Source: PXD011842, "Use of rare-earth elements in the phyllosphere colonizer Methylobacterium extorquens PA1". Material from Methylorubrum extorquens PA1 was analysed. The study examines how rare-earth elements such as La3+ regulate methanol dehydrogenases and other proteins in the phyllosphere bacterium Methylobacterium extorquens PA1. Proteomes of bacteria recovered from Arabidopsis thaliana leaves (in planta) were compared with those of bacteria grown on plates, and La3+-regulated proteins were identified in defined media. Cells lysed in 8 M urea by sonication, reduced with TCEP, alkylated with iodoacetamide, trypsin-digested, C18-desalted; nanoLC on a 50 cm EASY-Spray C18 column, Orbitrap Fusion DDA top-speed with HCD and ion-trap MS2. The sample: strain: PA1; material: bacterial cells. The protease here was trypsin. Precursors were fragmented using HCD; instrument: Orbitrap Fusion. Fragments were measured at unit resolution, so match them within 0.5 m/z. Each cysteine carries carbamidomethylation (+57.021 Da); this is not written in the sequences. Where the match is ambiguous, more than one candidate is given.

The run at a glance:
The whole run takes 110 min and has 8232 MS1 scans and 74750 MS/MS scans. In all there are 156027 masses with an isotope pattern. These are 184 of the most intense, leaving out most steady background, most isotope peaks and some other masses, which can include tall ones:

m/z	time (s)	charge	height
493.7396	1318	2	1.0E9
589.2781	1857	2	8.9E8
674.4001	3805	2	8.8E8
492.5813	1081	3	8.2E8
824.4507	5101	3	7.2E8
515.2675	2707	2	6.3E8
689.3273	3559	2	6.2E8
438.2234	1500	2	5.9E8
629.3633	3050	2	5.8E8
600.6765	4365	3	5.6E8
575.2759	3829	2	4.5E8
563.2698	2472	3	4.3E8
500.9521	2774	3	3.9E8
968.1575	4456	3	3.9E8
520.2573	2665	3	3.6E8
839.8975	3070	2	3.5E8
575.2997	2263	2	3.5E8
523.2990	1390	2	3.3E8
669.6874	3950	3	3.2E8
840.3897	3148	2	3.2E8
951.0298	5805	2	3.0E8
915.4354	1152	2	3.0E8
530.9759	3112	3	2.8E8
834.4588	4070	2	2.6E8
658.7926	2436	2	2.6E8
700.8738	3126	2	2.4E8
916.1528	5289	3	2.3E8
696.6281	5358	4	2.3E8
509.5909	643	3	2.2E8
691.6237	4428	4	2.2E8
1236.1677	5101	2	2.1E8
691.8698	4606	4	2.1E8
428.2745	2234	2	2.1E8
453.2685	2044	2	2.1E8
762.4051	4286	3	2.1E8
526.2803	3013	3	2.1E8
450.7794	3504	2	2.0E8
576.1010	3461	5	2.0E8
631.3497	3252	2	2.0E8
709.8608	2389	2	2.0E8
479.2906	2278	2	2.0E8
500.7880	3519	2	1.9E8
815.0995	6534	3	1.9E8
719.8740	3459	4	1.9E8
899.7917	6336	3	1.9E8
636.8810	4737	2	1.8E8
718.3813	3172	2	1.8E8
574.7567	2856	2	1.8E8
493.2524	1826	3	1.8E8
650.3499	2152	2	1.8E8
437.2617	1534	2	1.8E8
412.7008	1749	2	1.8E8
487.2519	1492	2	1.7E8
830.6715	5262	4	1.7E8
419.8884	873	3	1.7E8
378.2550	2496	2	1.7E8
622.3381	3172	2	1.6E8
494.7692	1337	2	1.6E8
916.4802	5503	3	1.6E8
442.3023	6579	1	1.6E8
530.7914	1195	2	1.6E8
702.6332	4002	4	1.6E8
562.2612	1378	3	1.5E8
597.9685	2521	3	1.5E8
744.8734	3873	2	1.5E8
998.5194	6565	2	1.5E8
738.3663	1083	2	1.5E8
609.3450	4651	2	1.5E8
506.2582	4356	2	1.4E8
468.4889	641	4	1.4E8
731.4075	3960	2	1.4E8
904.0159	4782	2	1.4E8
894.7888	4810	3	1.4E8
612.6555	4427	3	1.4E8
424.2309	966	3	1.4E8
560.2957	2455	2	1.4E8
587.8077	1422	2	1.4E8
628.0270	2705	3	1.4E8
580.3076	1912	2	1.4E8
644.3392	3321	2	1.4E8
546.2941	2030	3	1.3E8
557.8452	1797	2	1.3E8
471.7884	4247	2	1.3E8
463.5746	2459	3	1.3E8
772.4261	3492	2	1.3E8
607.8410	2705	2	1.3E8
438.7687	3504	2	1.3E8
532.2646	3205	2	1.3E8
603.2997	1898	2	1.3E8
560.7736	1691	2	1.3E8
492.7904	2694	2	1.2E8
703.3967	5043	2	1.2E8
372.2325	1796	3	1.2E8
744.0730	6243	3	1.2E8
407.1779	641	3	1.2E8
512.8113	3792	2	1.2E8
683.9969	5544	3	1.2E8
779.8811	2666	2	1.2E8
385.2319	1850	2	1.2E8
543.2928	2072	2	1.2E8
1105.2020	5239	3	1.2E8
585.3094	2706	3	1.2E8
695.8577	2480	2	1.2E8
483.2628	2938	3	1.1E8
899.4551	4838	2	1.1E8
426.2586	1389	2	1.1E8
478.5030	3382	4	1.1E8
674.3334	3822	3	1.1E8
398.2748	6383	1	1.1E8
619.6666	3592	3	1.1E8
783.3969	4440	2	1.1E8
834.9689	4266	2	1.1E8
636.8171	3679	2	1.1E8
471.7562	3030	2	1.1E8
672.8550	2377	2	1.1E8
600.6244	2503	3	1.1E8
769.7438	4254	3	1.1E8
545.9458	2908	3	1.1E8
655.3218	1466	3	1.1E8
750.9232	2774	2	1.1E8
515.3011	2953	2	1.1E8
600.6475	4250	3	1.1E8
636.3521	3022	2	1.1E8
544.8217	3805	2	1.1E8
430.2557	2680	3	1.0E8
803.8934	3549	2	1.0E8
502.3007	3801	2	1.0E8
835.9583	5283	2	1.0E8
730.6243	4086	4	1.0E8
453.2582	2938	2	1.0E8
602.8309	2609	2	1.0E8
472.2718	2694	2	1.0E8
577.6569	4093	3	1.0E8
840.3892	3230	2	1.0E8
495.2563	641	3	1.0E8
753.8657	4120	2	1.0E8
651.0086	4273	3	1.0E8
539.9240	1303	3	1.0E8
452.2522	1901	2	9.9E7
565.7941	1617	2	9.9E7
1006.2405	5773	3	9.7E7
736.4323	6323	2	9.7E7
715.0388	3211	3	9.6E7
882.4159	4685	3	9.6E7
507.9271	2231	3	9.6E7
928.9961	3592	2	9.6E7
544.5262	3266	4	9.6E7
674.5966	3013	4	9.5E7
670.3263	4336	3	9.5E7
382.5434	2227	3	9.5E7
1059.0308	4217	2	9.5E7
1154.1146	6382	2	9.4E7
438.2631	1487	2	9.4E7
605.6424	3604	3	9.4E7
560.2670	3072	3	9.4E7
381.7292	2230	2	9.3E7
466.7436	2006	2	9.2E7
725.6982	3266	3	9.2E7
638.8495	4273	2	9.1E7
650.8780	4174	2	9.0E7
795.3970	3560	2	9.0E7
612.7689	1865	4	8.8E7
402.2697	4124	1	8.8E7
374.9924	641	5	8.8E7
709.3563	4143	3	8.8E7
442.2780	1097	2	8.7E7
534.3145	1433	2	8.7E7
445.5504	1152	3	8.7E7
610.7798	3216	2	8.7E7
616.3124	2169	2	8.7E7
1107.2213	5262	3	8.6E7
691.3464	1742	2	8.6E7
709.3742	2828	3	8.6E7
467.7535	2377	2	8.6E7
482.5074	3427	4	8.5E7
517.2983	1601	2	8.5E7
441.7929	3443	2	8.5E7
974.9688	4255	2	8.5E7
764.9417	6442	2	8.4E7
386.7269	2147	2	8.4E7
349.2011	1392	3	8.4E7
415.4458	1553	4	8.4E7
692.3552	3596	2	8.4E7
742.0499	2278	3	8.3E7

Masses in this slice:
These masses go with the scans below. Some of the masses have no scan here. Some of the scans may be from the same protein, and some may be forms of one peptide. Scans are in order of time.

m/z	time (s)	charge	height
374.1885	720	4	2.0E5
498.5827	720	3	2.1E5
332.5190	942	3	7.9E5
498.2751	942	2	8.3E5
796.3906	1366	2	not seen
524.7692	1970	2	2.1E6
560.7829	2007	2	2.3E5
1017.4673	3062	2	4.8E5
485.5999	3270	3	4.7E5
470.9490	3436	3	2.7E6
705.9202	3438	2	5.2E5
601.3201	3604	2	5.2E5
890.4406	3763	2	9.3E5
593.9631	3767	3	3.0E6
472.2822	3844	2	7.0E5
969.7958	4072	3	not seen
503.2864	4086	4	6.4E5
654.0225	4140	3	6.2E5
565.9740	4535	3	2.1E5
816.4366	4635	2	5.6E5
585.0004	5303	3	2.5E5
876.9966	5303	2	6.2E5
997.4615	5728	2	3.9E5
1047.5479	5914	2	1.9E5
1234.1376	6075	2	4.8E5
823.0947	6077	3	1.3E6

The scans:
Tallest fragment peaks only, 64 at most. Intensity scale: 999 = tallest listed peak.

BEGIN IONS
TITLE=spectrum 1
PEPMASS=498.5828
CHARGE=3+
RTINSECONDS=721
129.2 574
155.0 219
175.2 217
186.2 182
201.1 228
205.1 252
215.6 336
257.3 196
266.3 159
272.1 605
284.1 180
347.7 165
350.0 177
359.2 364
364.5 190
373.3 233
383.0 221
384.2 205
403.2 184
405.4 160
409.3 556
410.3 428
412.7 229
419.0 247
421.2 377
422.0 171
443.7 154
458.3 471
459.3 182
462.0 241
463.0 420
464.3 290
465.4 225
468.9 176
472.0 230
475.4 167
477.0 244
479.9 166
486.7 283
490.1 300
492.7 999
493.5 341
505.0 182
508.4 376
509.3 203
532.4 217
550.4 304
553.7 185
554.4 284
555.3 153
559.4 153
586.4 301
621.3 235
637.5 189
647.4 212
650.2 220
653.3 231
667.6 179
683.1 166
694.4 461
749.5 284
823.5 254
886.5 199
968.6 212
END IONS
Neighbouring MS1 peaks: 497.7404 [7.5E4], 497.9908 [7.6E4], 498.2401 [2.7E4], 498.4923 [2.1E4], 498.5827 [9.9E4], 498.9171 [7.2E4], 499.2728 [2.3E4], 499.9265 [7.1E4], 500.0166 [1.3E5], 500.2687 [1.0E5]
Fragment ions:
175.2: y1 +R
272.1: y2 +P
409.3: y3 +H
205.1: y3++
508.4: y4 +V
637.5: y5 +E
694.4: y6 +G
823.5: y7 +E
462.0: y8++ +V
647.4: y12++
683.1: y13++ +A
201.1: b2 +EA
492.7: parent-H2O+++
Top hit: EAGKEGVEGEVHPR, probability 0.99
Protein: GTP pyrophosphokinase rsh (KEC54_17655, A0AAX3WRP0, Methylorubrum extorquens)

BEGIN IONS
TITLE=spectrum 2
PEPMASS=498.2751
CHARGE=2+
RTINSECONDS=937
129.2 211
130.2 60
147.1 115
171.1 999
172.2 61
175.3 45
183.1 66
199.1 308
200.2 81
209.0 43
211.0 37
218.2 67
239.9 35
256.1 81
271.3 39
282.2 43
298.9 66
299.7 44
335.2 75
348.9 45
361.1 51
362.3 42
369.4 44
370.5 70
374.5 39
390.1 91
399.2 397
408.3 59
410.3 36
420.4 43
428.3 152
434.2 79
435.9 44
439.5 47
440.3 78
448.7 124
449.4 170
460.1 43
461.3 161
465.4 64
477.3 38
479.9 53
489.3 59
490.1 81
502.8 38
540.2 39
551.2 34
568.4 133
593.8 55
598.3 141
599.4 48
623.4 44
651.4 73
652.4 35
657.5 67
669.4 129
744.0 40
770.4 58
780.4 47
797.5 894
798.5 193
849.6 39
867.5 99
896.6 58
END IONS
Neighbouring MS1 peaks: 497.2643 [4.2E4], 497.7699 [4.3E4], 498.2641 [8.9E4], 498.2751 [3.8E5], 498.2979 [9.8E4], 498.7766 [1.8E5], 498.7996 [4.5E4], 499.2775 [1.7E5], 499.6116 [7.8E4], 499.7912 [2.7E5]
Fragment ions:
147.1: y1 +K
390.1: y3 +GW
461.3: y4 +A
598.3: y5 +H
669.4: y6 +A
797.5: y8 +GA
399.2: y8++
896.6: y9 +V
448.7: y9++
199.1: b2 +VV
256.1: b3 +G
849.6: b9
129.2: y1-H2O
780.4: y8-NH3
171.1: a2
490.1: parent-NH3++
599.4: y5 iso1
798.5: y8 iso1
Top hit: VVGAAHAGWK, probability 0.99
Protein: Purine nucleoside phosphorylase (BK022_26930, A0A1S1NL50, Methylorubrum extorquens)

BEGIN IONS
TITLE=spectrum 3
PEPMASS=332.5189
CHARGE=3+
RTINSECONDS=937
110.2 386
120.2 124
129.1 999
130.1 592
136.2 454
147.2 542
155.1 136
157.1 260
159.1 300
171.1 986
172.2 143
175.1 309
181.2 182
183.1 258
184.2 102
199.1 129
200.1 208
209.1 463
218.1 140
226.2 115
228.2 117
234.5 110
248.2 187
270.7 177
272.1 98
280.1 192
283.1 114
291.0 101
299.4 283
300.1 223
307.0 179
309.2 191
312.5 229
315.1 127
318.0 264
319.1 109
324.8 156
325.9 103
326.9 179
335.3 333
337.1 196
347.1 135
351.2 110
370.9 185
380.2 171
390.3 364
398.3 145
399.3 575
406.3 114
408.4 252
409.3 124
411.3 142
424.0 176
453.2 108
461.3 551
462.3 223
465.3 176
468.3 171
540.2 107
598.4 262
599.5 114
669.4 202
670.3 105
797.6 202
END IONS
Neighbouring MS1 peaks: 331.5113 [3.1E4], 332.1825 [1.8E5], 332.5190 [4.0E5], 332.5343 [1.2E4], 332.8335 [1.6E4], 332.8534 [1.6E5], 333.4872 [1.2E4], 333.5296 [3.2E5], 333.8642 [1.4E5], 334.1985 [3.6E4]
Same neutral mass as scan 2, in a different charge state and at about the same time. The peaks in common include that scan's b2, y1, y3, y4, y5, y6 and y8++.
Fragment ions:
147.2: y1 +K
390.3: y3 +GW
461.3: y4 +A
598.4: y5 +H
669.4: y6 +A
335.3: y6++
370.9: y7++ +A
399.3: y8++ +G
199.1: b2 +VV
398.3: b5 +GAA
129.1: y1-H2O
181.2: b2-H2O
309.2: b4-H2O
171.1: a2
228.2: a3
110.2: immonium H
159.1: immonium W
462.3: y4 iso1
599.5: y5 iso1
670.3: y6 iso1
Top hit: VVGAAHAGWK, probability 0.99
Protein: Purine nucleoside phosphorylase (BK022_26930, A0A1S1NL50, Methylorubrum extorquens)

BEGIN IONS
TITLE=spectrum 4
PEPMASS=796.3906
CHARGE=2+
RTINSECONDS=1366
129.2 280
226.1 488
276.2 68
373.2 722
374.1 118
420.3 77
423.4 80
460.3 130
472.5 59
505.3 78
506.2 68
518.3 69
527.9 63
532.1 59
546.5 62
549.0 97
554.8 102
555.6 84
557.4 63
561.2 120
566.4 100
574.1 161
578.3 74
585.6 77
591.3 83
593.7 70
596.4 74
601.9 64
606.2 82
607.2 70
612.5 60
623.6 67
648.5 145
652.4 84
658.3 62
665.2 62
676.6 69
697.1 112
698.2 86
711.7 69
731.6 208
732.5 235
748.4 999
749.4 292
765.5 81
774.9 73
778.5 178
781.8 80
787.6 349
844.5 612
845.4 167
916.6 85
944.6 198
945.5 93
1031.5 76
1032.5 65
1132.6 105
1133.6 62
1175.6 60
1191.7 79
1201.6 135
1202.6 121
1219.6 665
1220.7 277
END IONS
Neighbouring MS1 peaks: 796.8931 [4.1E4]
Fragment ions:
276.2: y2 +KE
373.2: y3 +P
460.3: y4 +S
561.2: y5 +T
648.5: y6 +S
844.5: y8 +PV
505.3: b5
748.4: b8 +AGD
944.6: b10 +PV
1031.5: b11 +S
1132.6: b12 +T
1219.6: b13 +S
1201.6: b13-H2O
129.2: a1
1191.7: a13
787.6: parent-H2O++
374.1: y3 iso1
749.4: b8 iso1
945.5: b10 iso1
1133.6: b12 iso1
1220.7: b13 iso1
Top hit: RGYGAAGDPVSTSPKE, probability 0.99
Protein: Uncharacterized protein (TK0001_3711, A0A2N9ASQ8, Methylorubrum extorquens)

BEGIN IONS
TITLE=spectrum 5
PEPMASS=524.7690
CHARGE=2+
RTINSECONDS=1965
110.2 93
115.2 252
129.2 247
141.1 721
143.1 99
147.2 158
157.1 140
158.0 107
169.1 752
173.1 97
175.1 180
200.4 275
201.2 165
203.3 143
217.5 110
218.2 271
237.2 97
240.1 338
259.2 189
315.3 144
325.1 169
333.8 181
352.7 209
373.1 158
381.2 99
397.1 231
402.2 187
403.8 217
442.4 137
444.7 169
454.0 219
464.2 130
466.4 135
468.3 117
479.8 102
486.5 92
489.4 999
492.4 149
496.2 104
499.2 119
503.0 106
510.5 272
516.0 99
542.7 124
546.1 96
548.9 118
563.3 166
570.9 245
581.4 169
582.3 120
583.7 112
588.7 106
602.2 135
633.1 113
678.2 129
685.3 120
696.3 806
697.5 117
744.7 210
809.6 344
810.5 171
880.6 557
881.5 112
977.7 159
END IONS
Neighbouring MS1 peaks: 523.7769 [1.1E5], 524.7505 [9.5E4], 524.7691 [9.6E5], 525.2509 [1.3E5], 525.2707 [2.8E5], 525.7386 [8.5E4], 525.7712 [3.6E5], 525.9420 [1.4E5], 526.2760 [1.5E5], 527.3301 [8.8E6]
Fragment ions:
147.2: y1 +K
218.2: y2 +A
581.4: y5 +AYE
696.3: y6 +D
809.6: y7 +I
880.6: y8 +A
977.7: y9 +P
489.4: y9++
169.1: b2 +AP
240.1: b3 +A
468.3: b5 +ID
129.2: y1-H2O
141.1: a2
516.0: parent-H2O++
697.5: y6 iso1
810.5: y7 iso1
881.5: y8 iso1
Top hit: APAIDAYEAK, probability 0.99
Protein: 3-isopropylmalate dehydratase small subunit (leuD, A9VZG4, Methylorubrum extorquens)

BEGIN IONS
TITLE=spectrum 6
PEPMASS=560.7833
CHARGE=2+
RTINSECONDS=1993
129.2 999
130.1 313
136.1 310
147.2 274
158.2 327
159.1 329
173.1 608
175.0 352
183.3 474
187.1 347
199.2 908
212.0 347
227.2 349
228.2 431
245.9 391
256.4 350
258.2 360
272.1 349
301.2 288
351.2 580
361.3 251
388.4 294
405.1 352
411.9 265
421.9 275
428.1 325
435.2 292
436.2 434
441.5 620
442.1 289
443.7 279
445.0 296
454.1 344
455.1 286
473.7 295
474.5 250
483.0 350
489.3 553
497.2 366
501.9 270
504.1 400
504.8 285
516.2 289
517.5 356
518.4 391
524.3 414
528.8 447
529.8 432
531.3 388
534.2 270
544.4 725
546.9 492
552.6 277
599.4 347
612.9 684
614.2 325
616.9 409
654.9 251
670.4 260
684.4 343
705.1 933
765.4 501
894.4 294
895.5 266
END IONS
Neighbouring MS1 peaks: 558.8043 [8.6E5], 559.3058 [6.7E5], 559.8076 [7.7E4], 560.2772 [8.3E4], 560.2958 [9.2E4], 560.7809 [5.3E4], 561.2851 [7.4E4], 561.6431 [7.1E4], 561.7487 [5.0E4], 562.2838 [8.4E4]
Fragment ions: none
Top hit: no confident match

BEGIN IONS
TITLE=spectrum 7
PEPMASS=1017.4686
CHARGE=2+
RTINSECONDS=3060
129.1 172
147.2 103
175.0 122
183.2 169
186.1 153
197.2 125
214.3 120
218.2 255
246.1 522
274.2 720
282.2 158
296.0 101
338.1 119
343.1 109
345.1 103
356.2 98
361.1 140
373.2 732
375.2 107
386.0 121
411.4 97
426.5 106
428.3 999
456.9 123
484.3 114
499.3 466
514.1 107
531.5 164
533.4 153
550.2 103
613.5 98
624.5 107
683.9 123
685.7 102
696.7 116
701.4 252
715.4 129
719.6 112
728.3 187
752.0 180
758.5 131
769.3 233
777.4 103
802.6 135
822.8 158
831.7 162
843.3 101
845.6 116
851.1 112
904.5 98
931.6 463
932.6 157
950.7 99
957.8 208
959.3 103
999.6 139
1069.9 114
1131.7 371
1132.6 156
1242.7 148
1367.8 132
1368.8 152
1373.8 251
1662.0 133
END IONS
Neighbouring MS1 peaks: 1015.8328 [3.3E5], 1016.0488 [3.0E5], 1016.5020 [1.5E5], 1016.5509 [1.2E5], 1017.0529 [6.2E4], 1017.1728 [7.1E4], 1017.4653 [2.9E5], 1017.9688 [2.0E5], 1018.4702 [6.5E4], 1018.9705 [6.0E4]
Fragment ions:
147.2: y1 +K
218.2: y2 +A
428.3: y4 +PL
499.3: y5 +A
701.4: y7 +SD
931.6: y9 +DD
1131.7: y11 +SI
1373.8: y13 +NQ
831.7: y15++ +CQ
274.2: b2 +CL
373.2: b3 +V
533.4: b4 +C
129.1: y1-H2O
411.4: y4-NH3
1242.7: y12-NH3
758.5: b6-NH3
246.1: a2
345.1: a3
932.6: y9 iso1
1132.6: y11 iso1
Top hit: CLVCQNQSIDDSDAPLAK, probability 0.99
Protein: Cytochrome c-type biogenesis protein (cycL, A0A1S1P300, Methylorubrum extorquens)

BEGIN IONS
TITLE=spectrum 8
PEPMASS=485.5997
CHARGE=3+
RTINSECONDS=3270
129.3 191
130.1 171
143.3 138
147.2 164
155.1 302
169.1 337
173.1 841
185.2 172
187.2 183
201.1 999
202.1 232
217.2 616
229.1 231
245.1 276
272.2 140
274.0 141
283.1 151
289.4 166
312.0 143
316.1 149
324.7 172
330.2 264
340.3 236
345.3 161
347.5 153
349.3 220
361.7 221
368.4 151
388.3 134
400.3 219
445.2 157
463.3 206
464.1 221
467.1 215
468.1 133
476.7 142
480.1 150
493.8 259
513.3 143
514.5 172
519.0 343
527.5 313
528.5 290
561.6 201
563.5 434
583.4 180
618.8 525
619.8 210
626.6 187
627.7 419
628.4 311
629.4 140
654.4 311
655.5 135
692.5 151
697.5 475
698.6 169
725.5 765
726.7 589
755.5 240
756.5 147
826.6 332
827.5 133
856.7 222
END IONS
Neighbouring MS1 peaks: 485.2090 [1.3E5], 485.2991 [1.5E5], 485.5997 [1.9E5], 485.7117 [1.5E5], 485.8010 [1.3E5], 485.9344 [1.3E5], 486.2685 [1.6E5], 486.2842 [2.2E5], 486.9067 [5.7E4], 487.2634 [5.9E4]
Fragment ions:
272.2: y2 +RP
400.3: y3 +K
513.3: y4 +L
626.6: y5 +L
697.5: y6 +A
349.3: y6++
826.6: y7 +E
563.5: y10++ +AEV
627.7: y11++ +E
692.5: y12++ +E
201.1: b2 +AE
330.2: b3 +E
173.1: a2
698.6: y6 iso1
827.5: y7 iso1
Top hit: AEEAEVEALLKRP, probability 0.99
Protein: Cytochrome c-type biogenesis protein (cycL, A0A1S1P300, Methylorubrum extorquens)

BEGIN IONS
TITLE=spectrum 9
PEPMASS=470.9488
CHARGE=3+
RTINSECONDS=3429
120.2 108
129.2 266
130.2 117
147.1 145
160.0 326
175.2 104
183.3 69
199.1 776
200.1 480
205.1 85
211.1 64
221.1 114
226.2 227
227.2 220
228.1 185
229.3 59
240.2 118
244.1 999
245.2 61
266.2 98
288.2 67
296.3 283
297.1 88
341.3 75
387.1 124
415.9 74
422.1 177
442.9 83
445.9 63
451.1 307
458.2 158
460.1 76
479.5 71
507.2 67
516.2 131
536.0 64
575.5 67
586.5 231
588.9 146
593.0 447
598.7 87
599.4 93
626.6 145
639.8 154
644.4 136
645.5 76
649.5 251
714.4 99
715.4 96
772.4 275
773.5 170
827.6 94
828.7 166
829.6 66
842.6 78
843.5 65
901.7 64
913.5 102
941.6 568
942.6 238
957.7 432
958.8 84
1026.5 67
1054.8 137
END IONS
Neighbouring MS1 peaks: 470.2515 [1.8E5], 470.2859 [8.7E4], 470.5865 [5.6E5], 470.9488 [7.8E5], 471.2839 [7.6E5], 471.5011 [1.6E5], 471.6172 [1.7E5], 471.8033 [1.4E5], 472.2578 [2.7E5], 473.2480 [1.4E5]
Fragment ions:
147.1: y1 +K
244.1: y2 +P
626.6: y5 +RII
842.6: y7 +TD
422.1: y7++
957.7: y8 +D
479.5: y8++
536.0: y9++ +I
593.0: y10++ +N
649.5: y11++ +I
341.3: b3 +IIN
941.6: b8
129.2: y1-H2O
226.2: y2-H2O
575.5: b10-H2O++
199.1: a2
942.6: b8 iso1
958.8: y8 iso1
Top hit: IINIDTDRIIPK, probability 0.99
Protein: 3-isopropylmalate dehydratase small subunit (leuD, A9VZG4, Methylorubrum extorquens)

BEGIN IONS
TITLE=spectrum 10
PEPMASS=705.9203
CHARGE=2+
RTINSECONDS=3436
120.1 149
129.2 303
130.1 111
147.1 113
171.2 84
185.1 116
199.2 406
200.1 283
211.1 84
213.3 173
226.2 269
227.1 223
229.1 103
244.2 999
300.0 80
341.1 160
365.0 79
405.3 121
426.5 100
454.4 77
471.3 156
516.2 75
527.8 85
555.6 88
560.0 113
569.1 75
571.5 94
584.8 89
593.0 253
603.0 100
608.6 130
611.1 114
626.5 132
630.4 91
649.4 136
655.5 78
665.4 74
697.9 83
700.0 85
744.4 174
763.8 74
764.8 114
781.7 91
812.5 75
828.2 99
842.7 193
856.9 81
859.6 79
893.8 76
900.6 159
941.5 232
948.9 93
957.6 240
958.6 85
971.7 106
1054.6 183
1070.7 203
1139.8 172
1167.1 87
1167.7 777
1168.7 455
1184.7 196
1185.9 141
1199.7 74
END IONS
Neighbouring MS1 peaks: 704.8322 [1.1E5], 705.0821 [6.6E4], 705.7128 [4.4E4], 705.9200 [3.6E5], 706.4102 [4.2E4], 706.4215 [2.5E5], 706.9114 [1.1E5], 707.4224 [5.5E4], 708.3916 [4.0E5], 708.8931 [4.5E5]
The same neutral mass as scan 9, at another charge and at about the same time. The peaks in common include scan 9's b8, y1, y2, y5, y7, y8, y10++ and y11++.
Fragment ions:
147.1: y1 +K
244.2: y2 +P
626.5: y5 +RII
842.7: y7 +TD
957.6: y8 +D
1070.7: y9 +I
1184.7: y10 +N
593.0: y10++
649.4: y11++ +I
341.1: b3 +IIN
454.4: b4 +I
941.5: b8
1054.6: b9 +I
1167.7: b10 +I
129.2: y1-H2O
226.2: y2-H2O
199.2: a2
1139.8: a10
958.6: y8 iso1
1168.7: b10 iso1
1185.9: y10 iso1
Top hit: IINIDTDRIIPK, probability 0.99
Protein: 3-isopropylmalate dehydratase small subunit (leuD, A9VZG4, Methylorubrum extorquens)

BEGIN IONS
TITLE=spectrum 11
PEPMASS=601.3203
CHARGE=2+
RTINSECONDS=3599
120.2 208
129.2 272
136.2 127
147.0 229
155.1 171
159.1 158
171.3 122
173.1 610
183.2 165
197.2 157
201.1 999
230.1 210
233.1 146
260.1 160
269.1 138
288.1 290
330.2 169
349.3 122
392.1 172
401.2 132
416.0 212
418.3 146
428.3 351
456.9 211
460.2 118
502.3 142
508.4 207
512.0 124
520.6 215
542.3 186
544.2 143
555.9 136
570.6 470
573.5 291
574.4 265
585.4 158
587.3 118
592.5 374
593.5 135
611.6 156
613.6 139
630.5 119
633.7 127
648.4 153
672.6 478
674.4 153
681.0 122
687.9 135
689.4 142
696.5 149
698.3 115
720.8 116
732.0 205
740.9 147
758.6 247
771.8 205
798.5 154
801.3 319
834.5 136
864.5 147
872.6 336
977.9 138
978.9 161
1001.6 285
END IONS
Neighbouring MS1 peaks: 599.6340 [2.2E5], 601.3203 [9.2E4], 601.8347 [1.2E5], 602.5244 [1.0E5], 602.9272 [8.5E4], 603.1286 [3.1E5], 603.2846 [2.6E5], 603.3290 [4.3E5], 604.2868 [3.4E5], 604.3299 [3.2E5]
Compared with scan 8, this peptide measures about 253.15 Da lighter. Shared peaks include scan 8's b2 and b3. Shifted by that mass: scan 8's y3 to 147.0 (y1 here), y4 to 260.1 (y2 here), y7 to 573.5 (y5 here).
Fragment ions:
147.0: y1 +K
260.1: y2 +L
573.5: y5 +EAL
672.6: y6 +V
801.3: y7 +E
872.6: y8 +A
1001.6: y9 +E
201.1: b2 +AE
330.2: b3 +E
401.2: b4 +A
129.2: y1-H2O
183.2: b2-H2O
173.1: a2
592.5: parent-H2O++
Top hit: AEEAEVEALLK, probability 0.99
Protein: Cytochrome c-type biogenesis protein (cycL, A0A1S1P300, Methylorubrum extorquens)

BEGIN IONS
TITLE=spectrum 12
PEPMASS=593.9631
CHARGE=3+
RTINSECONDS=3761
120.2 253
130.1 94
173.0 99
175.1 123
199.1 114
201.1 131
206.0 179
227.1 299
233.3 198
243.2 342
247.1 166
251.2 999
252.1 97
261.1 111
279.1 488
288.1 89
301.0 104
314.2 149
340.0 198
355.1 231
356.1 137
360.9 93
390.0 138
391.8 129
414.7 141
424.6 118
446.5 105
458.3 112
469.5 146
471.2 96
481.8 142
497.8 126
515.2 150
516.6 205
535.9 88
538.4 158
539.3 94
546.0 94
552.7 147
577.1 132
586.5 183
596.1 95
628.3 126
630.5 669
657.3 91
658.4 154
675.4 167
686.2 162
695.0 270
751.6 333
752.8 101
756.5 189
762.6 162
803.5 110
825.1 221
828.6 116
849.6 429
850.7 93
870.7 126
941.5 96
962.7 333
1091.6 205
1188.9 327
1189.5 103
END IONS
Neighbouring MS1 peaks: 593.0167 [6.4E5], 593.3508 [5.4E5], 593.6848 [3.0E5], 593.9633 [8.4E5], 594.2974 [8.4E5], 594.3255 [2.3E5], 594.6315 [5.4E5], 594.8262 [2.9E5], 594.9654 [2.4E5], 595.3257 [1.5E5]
Fragment ions:
175.1: y1 +R
288.1: y2 +I
538.4: y4 +SY
675.4: y5 +H
762.6: y6 +S
849.6: y7 +S
962.7: y8 +L
481.8: y8++
1091.6: y9 +E
1188.9: y10 +P
630.5: y11++ +A
695.0: y12++ +E
751.6: y13++ +I
825.1: y14++ +F
279.1: b2 +MF
803.5: b14++
658.4: y5-NH3
251.2: a2
120.2: immonium F
850.7: y7 iso1
Top hit: MFIEAPELSSHSYIR, probability 0.99
Protein: Purine nucleoside phosphorylase (BK022_26930, A0A1S1NL50, Methylorubrum extorquens)

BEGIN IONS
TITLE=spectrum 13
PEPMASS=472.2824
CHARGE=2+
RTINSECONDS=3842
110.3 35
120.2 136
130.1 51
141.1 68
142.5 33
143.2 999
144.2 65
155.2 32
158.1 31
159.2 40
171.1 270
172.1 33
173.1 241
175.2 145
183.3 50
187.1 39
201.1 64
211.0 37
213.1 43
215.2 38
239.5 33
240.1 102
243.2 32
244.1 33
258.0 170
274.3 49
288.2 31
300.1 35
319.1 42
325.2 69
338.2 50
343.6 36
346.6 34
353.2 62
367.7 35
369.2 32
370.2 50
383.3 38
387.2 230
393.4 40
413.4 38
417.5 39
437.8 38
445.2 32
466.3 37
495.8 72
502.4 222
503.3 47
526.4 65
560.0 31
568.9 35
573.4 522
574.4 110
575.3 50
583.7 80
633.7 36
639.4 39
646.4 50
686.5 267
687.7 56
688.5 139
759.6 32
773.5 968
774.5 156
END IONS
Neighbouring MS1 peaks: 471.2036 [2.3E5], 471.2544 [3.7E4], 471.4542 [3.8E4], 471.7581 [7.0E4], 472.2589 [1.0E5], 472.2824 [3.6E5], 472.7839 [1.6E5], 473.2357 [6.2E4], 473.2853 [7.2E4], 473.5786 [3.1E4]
Fragment ions:
175.2: y1 +R
274.3: y2 +V
502.4: y4 +DL
573.4: y5 +A
686.5: y6 +L
773.5: y7 +S
171.1: b2 +AV
258.0: b3 +S
158.1: y1-NH3
240.1: b3-H2O
353.2: b4-H2O
143.2: a2
387.2: y3 or y7++
503.3: y4 iso1
574.4: y5 iso1
687.7: y6 iso1
774.5: y7 iso1
Top hit: AVSLADLVR, probability 0.99
Protein: Uncharacterized protein (TK0001_3711, A0A2N9ASQ8, Methylorubrum extorquens)

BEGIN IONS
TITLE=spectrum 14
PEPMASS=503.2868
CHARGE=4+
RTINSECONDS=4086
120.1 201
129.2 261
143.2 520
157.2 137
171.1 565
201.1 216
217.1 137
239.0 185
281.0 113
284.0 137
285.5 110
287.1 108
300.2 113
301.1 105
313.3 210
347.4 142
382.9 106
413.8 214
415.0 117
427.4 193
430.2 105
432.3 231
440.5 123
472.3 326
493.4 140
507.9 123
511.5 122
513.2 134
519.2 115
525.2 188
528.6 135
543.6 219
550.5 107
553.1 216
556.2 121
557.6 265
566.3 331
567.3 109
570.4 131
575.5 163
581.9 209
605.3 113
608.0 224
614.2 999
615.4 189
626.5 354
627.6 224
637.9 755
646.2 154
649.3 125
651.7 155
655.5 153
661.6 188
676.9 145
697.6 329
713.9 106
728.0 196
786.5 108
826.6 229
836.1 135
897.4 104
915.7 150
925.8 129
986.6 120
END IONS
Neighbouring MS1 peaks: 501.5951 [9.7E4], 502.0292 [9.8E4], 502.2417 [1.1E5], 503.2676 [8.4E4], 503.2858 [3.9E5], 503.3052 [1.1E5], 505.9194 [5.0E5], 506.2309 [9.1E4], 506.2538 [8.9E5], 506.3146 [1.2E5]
Relative to scan 8, this peptide measures about 555.34 Da heavier. The peaks in common include scan 8's y5, y6 and y7.
Fragment ions:
626.5: y5
697.6: y6 +A
826.6: y7 +E
925.8: y8 +V
728.0: y13++
614.2: y17+++
637.9: y18+++ +A
171.1: b2 +VA
543.6: b11++
143.2: a2
Top hit: VAGLSKAEEAEVEALLKRP, probability 0.99
Protein: Cytochrome c-type biogenesis protein (cycL, A0A1S1P300, Methylorubrum extorquens)

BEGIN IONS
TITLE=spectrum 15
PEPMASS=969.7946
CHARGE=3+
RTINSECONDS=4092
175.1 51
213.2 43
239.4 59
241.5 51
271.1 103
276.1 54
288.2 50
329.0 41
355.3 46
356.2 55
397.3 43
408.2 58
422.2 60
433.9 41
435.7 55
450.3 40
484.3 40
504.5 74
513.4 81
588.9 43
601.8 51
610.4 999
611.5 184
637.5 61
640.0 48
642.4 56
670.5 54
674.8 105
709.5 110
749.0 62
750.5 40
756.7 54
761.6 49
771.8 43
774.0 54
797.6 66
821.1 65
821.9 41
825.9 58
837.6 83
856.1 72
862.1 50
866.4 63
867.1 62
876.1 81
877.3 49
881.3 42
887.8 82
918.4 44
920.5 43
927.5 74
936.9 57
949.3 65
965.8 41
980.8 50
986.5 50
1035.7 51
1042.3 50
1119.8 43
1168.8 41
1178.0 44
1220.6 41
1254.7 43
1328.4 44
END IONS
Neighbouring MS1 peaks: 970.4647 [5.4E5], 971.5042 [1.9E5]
Fragment ions: none
Top hit: no peptide assigned

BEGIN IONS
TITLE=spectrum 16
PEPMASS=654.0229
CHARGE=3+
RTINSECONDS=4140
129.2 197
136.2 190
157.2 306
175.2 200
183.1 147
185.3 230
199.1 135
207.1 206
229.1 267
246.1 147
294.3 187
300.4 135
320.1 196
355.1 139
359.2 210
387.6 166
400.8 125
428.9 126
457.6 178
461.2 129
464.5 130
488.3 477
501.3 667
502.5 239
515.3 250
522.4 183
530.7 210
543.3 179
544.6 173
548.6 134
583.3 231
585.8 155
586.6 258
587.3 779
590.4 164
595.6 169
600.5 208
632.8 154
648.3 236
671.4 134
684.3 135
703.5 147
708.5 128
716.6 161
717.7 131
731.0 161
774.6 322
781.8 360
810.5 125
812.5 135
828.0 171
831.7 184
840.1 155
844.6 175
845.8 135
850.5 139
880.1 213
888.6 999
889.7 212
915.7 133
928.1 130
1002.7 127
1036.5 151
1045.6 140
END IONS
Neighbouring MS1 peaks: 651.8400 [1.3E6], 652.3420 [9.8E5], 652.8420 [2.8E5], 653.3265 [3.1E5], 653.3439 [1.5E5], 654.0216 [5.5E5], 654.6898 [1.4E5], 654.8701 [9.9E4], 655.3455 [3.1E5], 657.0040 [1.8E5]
Fragment ions:
175.2: y1 +R
246.1: y2 +A
488.3: y4 +EI
587.3: y5 +V
716.6: y6 +E
1002.7: y9 +NGD
840.1: y15++
185.3: b2 +LA
774.6: b7
157.2: a2 or y1-H2O
359.2: y3 or y6++
888.6: y8 or y16++
648.3: parent-H2O+++
Top hit: LAPLLHELANGDEVEIAR, probability 0.99
Protein: GTP pyrophosphokinase rsh (KEC54_17655, A0AAX3WRP0, Methylorubrum extorquens)

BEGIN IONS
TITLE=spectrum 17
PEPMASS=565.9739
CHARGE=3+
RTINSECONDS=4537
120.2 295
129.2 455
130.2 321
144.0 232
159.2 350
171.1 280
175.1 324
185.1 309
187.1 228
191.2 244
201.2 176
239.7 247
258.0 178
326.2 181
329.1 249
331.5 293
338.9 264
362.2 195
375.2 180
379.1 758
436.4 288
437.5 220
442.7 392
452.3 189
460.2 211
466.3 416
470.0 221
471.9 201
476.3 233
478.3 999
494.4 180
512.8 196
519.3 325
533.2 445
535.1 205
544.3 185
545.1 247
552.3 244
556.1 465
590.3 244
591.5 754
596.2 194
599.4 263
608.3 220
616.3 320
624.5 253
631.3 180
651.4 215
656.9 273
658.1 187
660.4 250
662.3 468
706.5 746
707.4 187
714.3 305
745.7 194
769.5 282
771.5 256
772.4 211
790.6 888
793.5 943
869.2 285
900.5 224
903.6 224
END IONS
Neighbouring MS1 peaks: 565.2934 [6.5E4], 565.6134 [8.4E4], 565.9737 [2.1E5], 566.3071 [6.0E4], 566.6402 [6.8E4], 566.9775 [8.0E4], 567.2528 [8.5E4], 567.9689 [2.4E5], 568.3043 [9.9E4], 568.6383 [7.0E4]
Fragment ions:
175.1: y1 +R
379.1: y3 +GF
478.3: y4 +V
239.7: y4++
591.5: y5 +I
706.5: y6 +D
793.5: y7 +S
533.2: b5
662.3: b6 +E
790.6: b7 +Q
903.6: b8 +L
452.3: b8++
460.2: y4-H2O
120.2: immonium F
707.4: y6 iso1
Top hit: KSVAFEQLSDIVGFR, probability 0.99
Protein: GTP pyrophosphokinase rsh (KEC54_17655, A0AAX3WRP0, Methylorubrum extorquens)

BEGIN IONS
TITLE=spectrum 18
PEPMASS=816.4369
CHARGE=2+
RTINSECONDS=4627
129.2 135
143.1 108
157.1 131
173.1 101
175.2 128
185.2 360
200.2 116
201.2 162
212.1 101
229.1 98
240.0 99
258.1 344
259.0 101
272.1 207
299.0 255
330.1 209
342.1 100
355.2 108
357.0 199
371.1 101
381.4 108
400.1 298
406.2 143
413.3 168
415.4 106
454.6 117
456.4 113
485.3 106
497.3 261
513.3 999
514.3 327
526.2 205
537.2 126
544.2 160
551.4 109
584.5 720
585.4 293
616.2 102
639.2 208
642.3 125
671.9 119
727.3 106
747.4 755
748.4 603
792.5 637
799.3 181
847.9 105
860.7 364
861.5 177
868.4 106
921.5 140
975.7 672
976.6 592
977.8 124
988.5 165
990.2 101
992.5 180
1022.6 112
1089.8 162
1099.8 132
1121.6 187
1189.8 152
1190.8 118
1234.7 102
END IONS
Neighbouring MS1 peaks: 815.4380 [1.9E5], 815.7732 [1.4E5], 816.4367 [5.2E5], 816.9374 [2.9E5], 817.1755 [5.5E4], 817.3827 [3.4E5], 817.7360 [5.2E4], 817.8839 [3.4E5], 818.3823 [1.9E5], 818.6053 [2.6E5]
Fragment ions:
175.2: y1 +R
513.3: y5
584.5: y6 +A
747.4: y7 +Y
860.7: y8 +I
975.7: y9 +D
1189.8: y11 +TL
185.2: b2 +IA
544.2: b5 +EET
526.2: b5-H2O
415.4: a4
157.1: a2 or y1-H2O
514.3: y5 iso1
585.4: y6 iso1
1190.8: y11 iso1
Top hit: IAEETLDIYAPLAGR, probability 0.99
Protein: GTP pyrophosphokinase rsh (KEC54_17655, A0AAX3WRP0, Methylorubrum extorquens)

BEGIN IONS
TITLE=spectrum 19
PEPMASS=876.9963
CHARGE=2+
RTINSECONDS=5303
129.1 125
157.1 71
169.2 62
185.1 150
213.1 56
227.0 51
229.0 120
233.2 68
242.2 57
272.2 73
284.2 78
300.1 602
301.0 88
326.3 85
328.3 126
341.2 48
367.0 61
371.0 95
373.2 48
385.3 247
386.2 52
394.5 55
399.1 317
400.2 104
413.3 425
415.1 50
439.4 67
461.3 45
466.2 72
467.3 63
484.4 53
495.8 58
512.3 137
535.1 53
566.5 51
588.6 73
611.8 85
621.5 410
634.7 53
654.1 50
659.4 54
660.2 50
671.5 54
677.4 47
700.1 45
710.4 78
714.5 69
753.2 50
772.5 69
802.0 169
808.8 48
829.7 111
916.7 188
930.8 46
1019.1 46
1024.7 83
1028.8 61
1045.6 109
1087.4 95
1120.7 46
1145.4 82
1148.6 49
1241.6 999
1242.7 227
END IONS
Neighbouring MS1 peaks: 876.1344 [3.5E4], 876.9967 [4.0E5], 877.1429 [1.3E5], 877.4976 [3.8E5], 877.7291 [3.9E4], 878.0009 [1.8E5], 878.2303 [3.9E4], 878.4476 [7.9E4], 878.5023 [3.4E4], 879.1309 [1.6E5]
Fragment ions:
659.4: y6
772.5: y7 +L
829.7: y8 +G
916.7: y9 +S
1045.6: y10 +E
1241.6: y12 +PV
621.5: y12++
229.0: b2 +LD
300.1: b3 +A
413.3: b4 +L
512.3: b5 +V
157.1: y1-H2O
272.2: a3
385.3: a4
484.4: a5
1242.7: y12 iso1
Top hit: LDALVPVESGLANLSVR, probability 0.99
Protein: LLM class flavin-dependent oxidoreductase (KEC54_17265, A0AAX3W9R9, Methylorubrum extorquens)

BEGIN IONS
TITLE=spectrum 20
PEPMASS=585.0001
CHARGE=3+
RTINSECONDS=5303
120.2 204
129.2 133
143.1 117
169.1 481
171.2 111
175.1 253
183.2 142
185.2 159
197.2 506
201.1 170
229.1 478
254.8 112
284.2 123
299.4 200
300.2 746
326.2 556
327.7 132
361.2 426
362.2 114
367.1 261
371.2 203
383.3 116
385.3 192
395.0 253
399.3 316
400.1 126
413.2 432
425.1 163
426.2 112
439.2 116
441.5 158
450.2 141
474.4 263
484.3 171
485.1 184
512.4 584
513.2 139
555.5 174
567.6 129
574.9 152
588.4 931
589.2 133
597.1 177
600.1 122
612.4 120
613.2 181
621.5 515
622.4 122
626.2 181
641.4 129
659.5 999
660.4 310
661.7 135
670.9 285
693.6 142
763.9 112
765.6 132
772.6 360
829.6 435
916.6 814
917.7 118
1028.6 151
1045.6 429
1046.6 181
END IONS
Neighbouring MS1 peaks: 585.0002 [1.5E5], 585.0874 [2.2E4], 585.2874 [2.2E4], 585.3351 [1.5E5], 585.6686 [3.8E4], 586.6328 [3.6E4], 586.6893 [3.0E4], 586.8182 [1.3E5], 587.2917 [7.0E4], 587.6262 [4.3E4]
The same neutral mass as scan 19, in a different charge state and at about the same time. The peaks in common include that scan's b4, b5, y6, y7, y8, y9, y10 and y12++.
Fragment ions:
175.1: y1 +R
361.2: y3 +SV
474.4: y4 +L
588.4: y5 +N
659.5: y6 +A
772.6: y7 +L
829.6: y8 +G
916.6: y9 +S
1045.6: y10 +E
621.5: y12++ +PV
670.9: y13++ +V
229.1: b2 +LD
300.2: b3 +A
413.2: b4 +L
512.4: b5 +V
641.4: y6-H2O
201.1: a2
385.3: a4
362.2: y3 iso1
513.2: b5 iso1
589.2: y5 iso1
660.4: y6 iso1
917.7: y9 iso1
1046.6: y10 iso1
Top hit: LDALVPVESGLANLSVR, probability 0.99
Protein: LLM class flavin-dependent oxidoreductase (KEC54_17265, A0AAX3W9R9, Methylorubrum extorquens)

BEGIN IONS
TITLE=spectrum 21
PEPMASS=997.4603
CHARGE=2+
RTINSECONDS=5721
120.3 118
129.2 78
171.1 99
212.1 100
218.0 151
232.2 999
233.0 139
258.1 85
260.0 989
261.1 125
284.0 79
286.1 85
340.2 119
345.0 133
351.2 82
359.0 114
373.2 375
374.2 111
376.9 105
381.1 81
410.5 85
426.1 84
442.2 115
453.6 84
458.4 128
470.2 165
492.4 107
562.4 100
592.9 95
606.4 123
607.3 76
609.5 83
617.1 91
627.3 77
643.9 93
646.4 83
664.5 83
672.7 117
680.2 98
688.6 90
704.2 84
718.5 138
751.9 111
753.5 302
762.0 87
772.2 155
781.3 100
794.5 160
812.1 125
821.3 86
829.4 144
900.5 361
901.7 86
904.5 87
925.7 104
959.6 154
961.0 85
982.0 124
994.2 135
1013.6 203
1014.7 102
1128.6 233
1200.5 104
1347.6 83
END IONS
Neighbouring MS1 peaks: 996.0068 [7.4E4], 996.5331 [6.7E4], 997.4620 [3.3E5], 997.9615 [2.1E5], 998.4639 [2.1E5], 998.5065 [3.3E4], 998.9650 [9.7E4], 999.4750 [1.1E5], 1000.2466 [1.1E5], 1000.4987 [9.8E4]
Fragment ions:
492.4: y4
606.4: y5 +N
753.5: y6 +F
900.5: y7 +F
1013.6: y8 +I
1128.6: y9 +D
260.0: b2 +CV
373.2: b3 +I
129.2: y1-H2O
442.2: b4-H2O
232.2: a2
120.3: immonium F
374.2: b3 iso1
901.7: y7 iso1
1014.7: y8 iso1
Top hit: CVISTSFADIFFNNCAK, probability 0.99
Protein: 3-isopropylmalate dehydratase small subunit (leuD, A9VZG4, Methylorubrum extorquens)

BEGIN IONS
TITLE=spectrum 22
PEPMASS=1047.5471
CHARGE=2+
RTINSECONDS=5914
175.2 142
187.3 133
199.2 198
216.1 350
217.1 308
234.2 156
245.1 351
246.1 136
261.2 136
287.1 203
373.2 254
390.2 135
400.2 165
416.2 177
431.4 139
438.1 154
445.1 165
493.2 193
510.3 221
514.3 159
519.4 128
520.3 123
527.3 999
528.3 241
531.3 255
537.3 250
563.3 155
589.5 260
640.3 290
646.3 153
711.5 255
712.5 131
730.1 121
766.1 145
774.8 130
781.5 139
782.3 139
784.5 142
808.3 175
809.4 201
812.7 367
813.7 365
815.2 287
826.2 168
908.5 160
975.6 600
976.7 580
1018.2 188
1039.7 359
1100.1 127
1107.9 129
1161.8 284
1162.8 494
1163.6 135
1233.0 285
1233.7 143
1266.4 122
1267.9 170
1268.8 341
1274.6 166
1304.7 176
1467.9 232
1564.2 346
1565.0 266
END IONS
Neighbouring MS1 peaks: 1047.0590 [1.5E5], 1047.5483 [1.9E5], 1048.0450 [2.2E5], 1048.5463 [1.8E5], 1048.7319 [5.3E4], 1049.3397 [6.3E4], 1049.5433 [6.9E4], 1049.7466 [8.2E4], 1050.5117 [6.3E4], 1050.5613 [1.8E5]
Fragment ions:
175.2: y1 +R
527.3: y5
640.3: y6 +L
711.5: y7 +A
812.7: y8 +T
975.6: y9 +Y
1161.8: y10 +W
1564.2: y14
245.1: b2 +MI
531.3: b5 +ANT
510.3: y5-NH3
514.3: b5-NH3
528.3: y5 iso1
712.5: y7 iso1
Top hit: MIANTPYAAWYTALPAALR, probability 0.99
Protein: Uncharacterized protein (BK022_06050, A0A1S1P9U6, Methylorubrum extorquens)

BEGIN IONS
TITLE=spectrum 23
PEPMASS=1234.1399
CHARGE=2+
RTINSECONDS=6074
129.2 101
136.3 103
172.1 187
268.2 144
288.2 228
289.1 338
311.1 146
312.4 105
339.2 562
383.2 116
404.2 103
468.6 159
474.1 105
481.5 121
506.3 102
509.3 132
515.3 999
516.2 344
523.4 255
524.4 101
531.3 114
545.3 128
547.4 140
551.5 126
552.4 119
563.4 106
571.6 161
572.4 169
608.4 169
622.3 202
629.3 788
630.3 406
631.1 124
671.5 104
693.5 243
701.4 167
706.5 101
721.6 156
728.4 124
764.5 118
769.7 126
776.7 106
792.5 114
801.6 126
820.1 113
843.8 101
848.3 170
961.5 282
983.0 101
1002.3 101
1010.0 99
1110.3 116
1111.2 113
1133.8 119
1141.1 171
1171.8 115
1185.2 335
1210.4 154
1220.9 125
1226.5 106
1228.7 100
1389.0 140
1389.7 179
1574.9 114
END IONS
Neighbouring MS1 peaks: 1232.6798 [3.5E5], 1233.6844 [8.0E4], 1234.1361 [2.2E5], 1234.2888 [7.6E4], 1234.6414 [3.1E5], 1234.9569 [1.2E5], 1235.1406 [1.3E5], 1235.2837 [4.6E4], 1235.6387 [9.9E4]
Fragment ions:
289.1: y2 +NR
515.3: y4 +PE
630.3: y5 +D
701.4: y6 +A
848.3: y7 +F
961.5: y8 +L
1228.7: y11 +GPI
1574.9: y14 +ADC
551.5: b6
608.4: b7 +G
721.6: b8 +I
792.5: b9 +A
339.2: a4
523.4: a6
693.5: a8
764.5: a9
516.2: y4 iso1
Top hit: VPGLALGIATADCGPILFADPENR, probability 0.99
Protein: Purine nucleoside phosphorylase (BK022_26930, A0A1S1NL50, Methylorubrum extorquens)

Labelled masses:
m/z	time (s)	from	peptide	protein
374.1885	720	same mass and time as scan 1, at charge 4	EAGKEGVEGEVHPR	GTP pyrophosphokinase rsh (A0AAX3WRP0)
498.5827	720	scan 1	EAGKEGVEGEVHPR	GTP pyrophosphokinase rsh (A0AAX3WRP0)
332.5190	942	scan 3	VVGAAHAGWK	Purine nucleoside phosphorylase (A0A1S1NL50)
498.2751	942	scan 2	VVGAAHAGWK	Purine nucleoside phosphorylase (A0A1S1NL50)
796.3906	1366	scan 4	RGYGAAGDPVSTSPKE	Uncharacterized protein (A0A2N9ASQ8)
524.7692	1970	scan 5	APAIDAYEAK	leuD
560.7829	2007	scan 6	unlabelled	-
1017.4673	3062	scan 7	CLVCQNQSIDDSDAPLAK	cycL
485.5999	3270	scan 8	AEEAEVEALLKRP	cycL
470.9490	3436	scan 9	IINIDTDRIIPK	leuD
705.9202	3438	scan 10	IINIDTDRIIPK	leuD
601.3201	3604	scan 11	AEEAEVEALLK	cycL
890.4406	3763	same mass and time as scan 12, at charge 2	MFIEAPELSSHSYIR	Purine nucleoside phosphorylase (A0A1S1NL50)
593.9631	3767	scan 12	MFIEAPELSSHSYIR	Purine nucleoside phosphorylase (A0A1S1NL50)
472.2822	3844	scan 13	AVSLADLVR	Uncharacterized protein (A0A2N9ASQ8)
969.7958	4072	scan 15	unlabelled	-
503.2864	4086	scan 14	VAGLSKAEEAEVEALLKRP	cycL
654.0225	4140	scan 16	LAPLLHELANGDEVEIAR	GTP pyrophosphokinase rsh (A0AAX3WRP0)
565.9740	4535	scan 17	KSVAFEQLSDIVGFR	GTP pyrophosphokinase rsh (A0AAX3WRP0)
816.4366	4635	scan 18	IAEETLDIYAPLAGR	GTP pyrophosphokinase rsh (A0AAX3WRP0)
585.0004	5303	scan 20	LDALVPVESGLANLSVR	LLM class flavin-dependent oxidoreductase (A0AAX3W9R9)
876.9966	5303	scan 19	LDALVPVESGLANLSVR	LLM class flavin-dependent oxidoreductase (A0AAX3W9R9)
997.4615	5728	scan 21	CVISTSFADIFFNNCAK	leuD
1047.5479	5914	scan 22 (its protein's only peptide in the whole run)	MIANTPYAAWYTALPAALR	Uncharacterized protein (A0A1S1P9U6) (rests on one peptide)
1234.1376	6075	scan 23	VPGLALGIATADCGPILFADPENR	Purine nucleoside phosphorylase (A0A1S1NL50)
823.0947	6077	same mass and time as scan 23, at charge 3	VPGLALGIATADCGPILFADPENR	Purine nucleoside phosphorylase (A0A1S1NL50)

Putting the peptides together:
- Scans 1, 16, 17 and 18: 4 peptides of GTP pyrophosphokinase rsh (KEC54_17655, A0AAX3WRP0, Methylorubrum extorquens). These scans cover residues 158-172, 250-264, 343-356 and 438-455 of its 743 residues.
- Scans 2, 3, 12 and 23: 3 peptides of Purine nucleoside phosphorylase (BK022_26930, A0A1S1NL50, Methylorubrum extorquens). These scans cover residues 1-15 and 97-130 of its 255 residues.
- Scans 4 and 13: 2 peptides of Uncharacterized protein (TK0001_3711, A0A2N9ASQ8, Methylorubrum extorquens). These scans cover residues 2-10 and 111-126 of its 126 residues.
- Scans 5, 9, 10 and 21: 3 peptides of 3-isopropylmalate dehydratase small subunit (leuD, A9VZG4, Methylorubrum extorquens). These scans cover residues 16-27, 97-113 and 185-194 of its 201 residues.
- Scans 7, 8, 11 and 14: 4 peptides of Cytochrome c-type biogenesis protein (cycL, A0A1S1P300, Methylorubrum extorquens). These scans cover residues 47-64 and 135-153 of its 153 residues.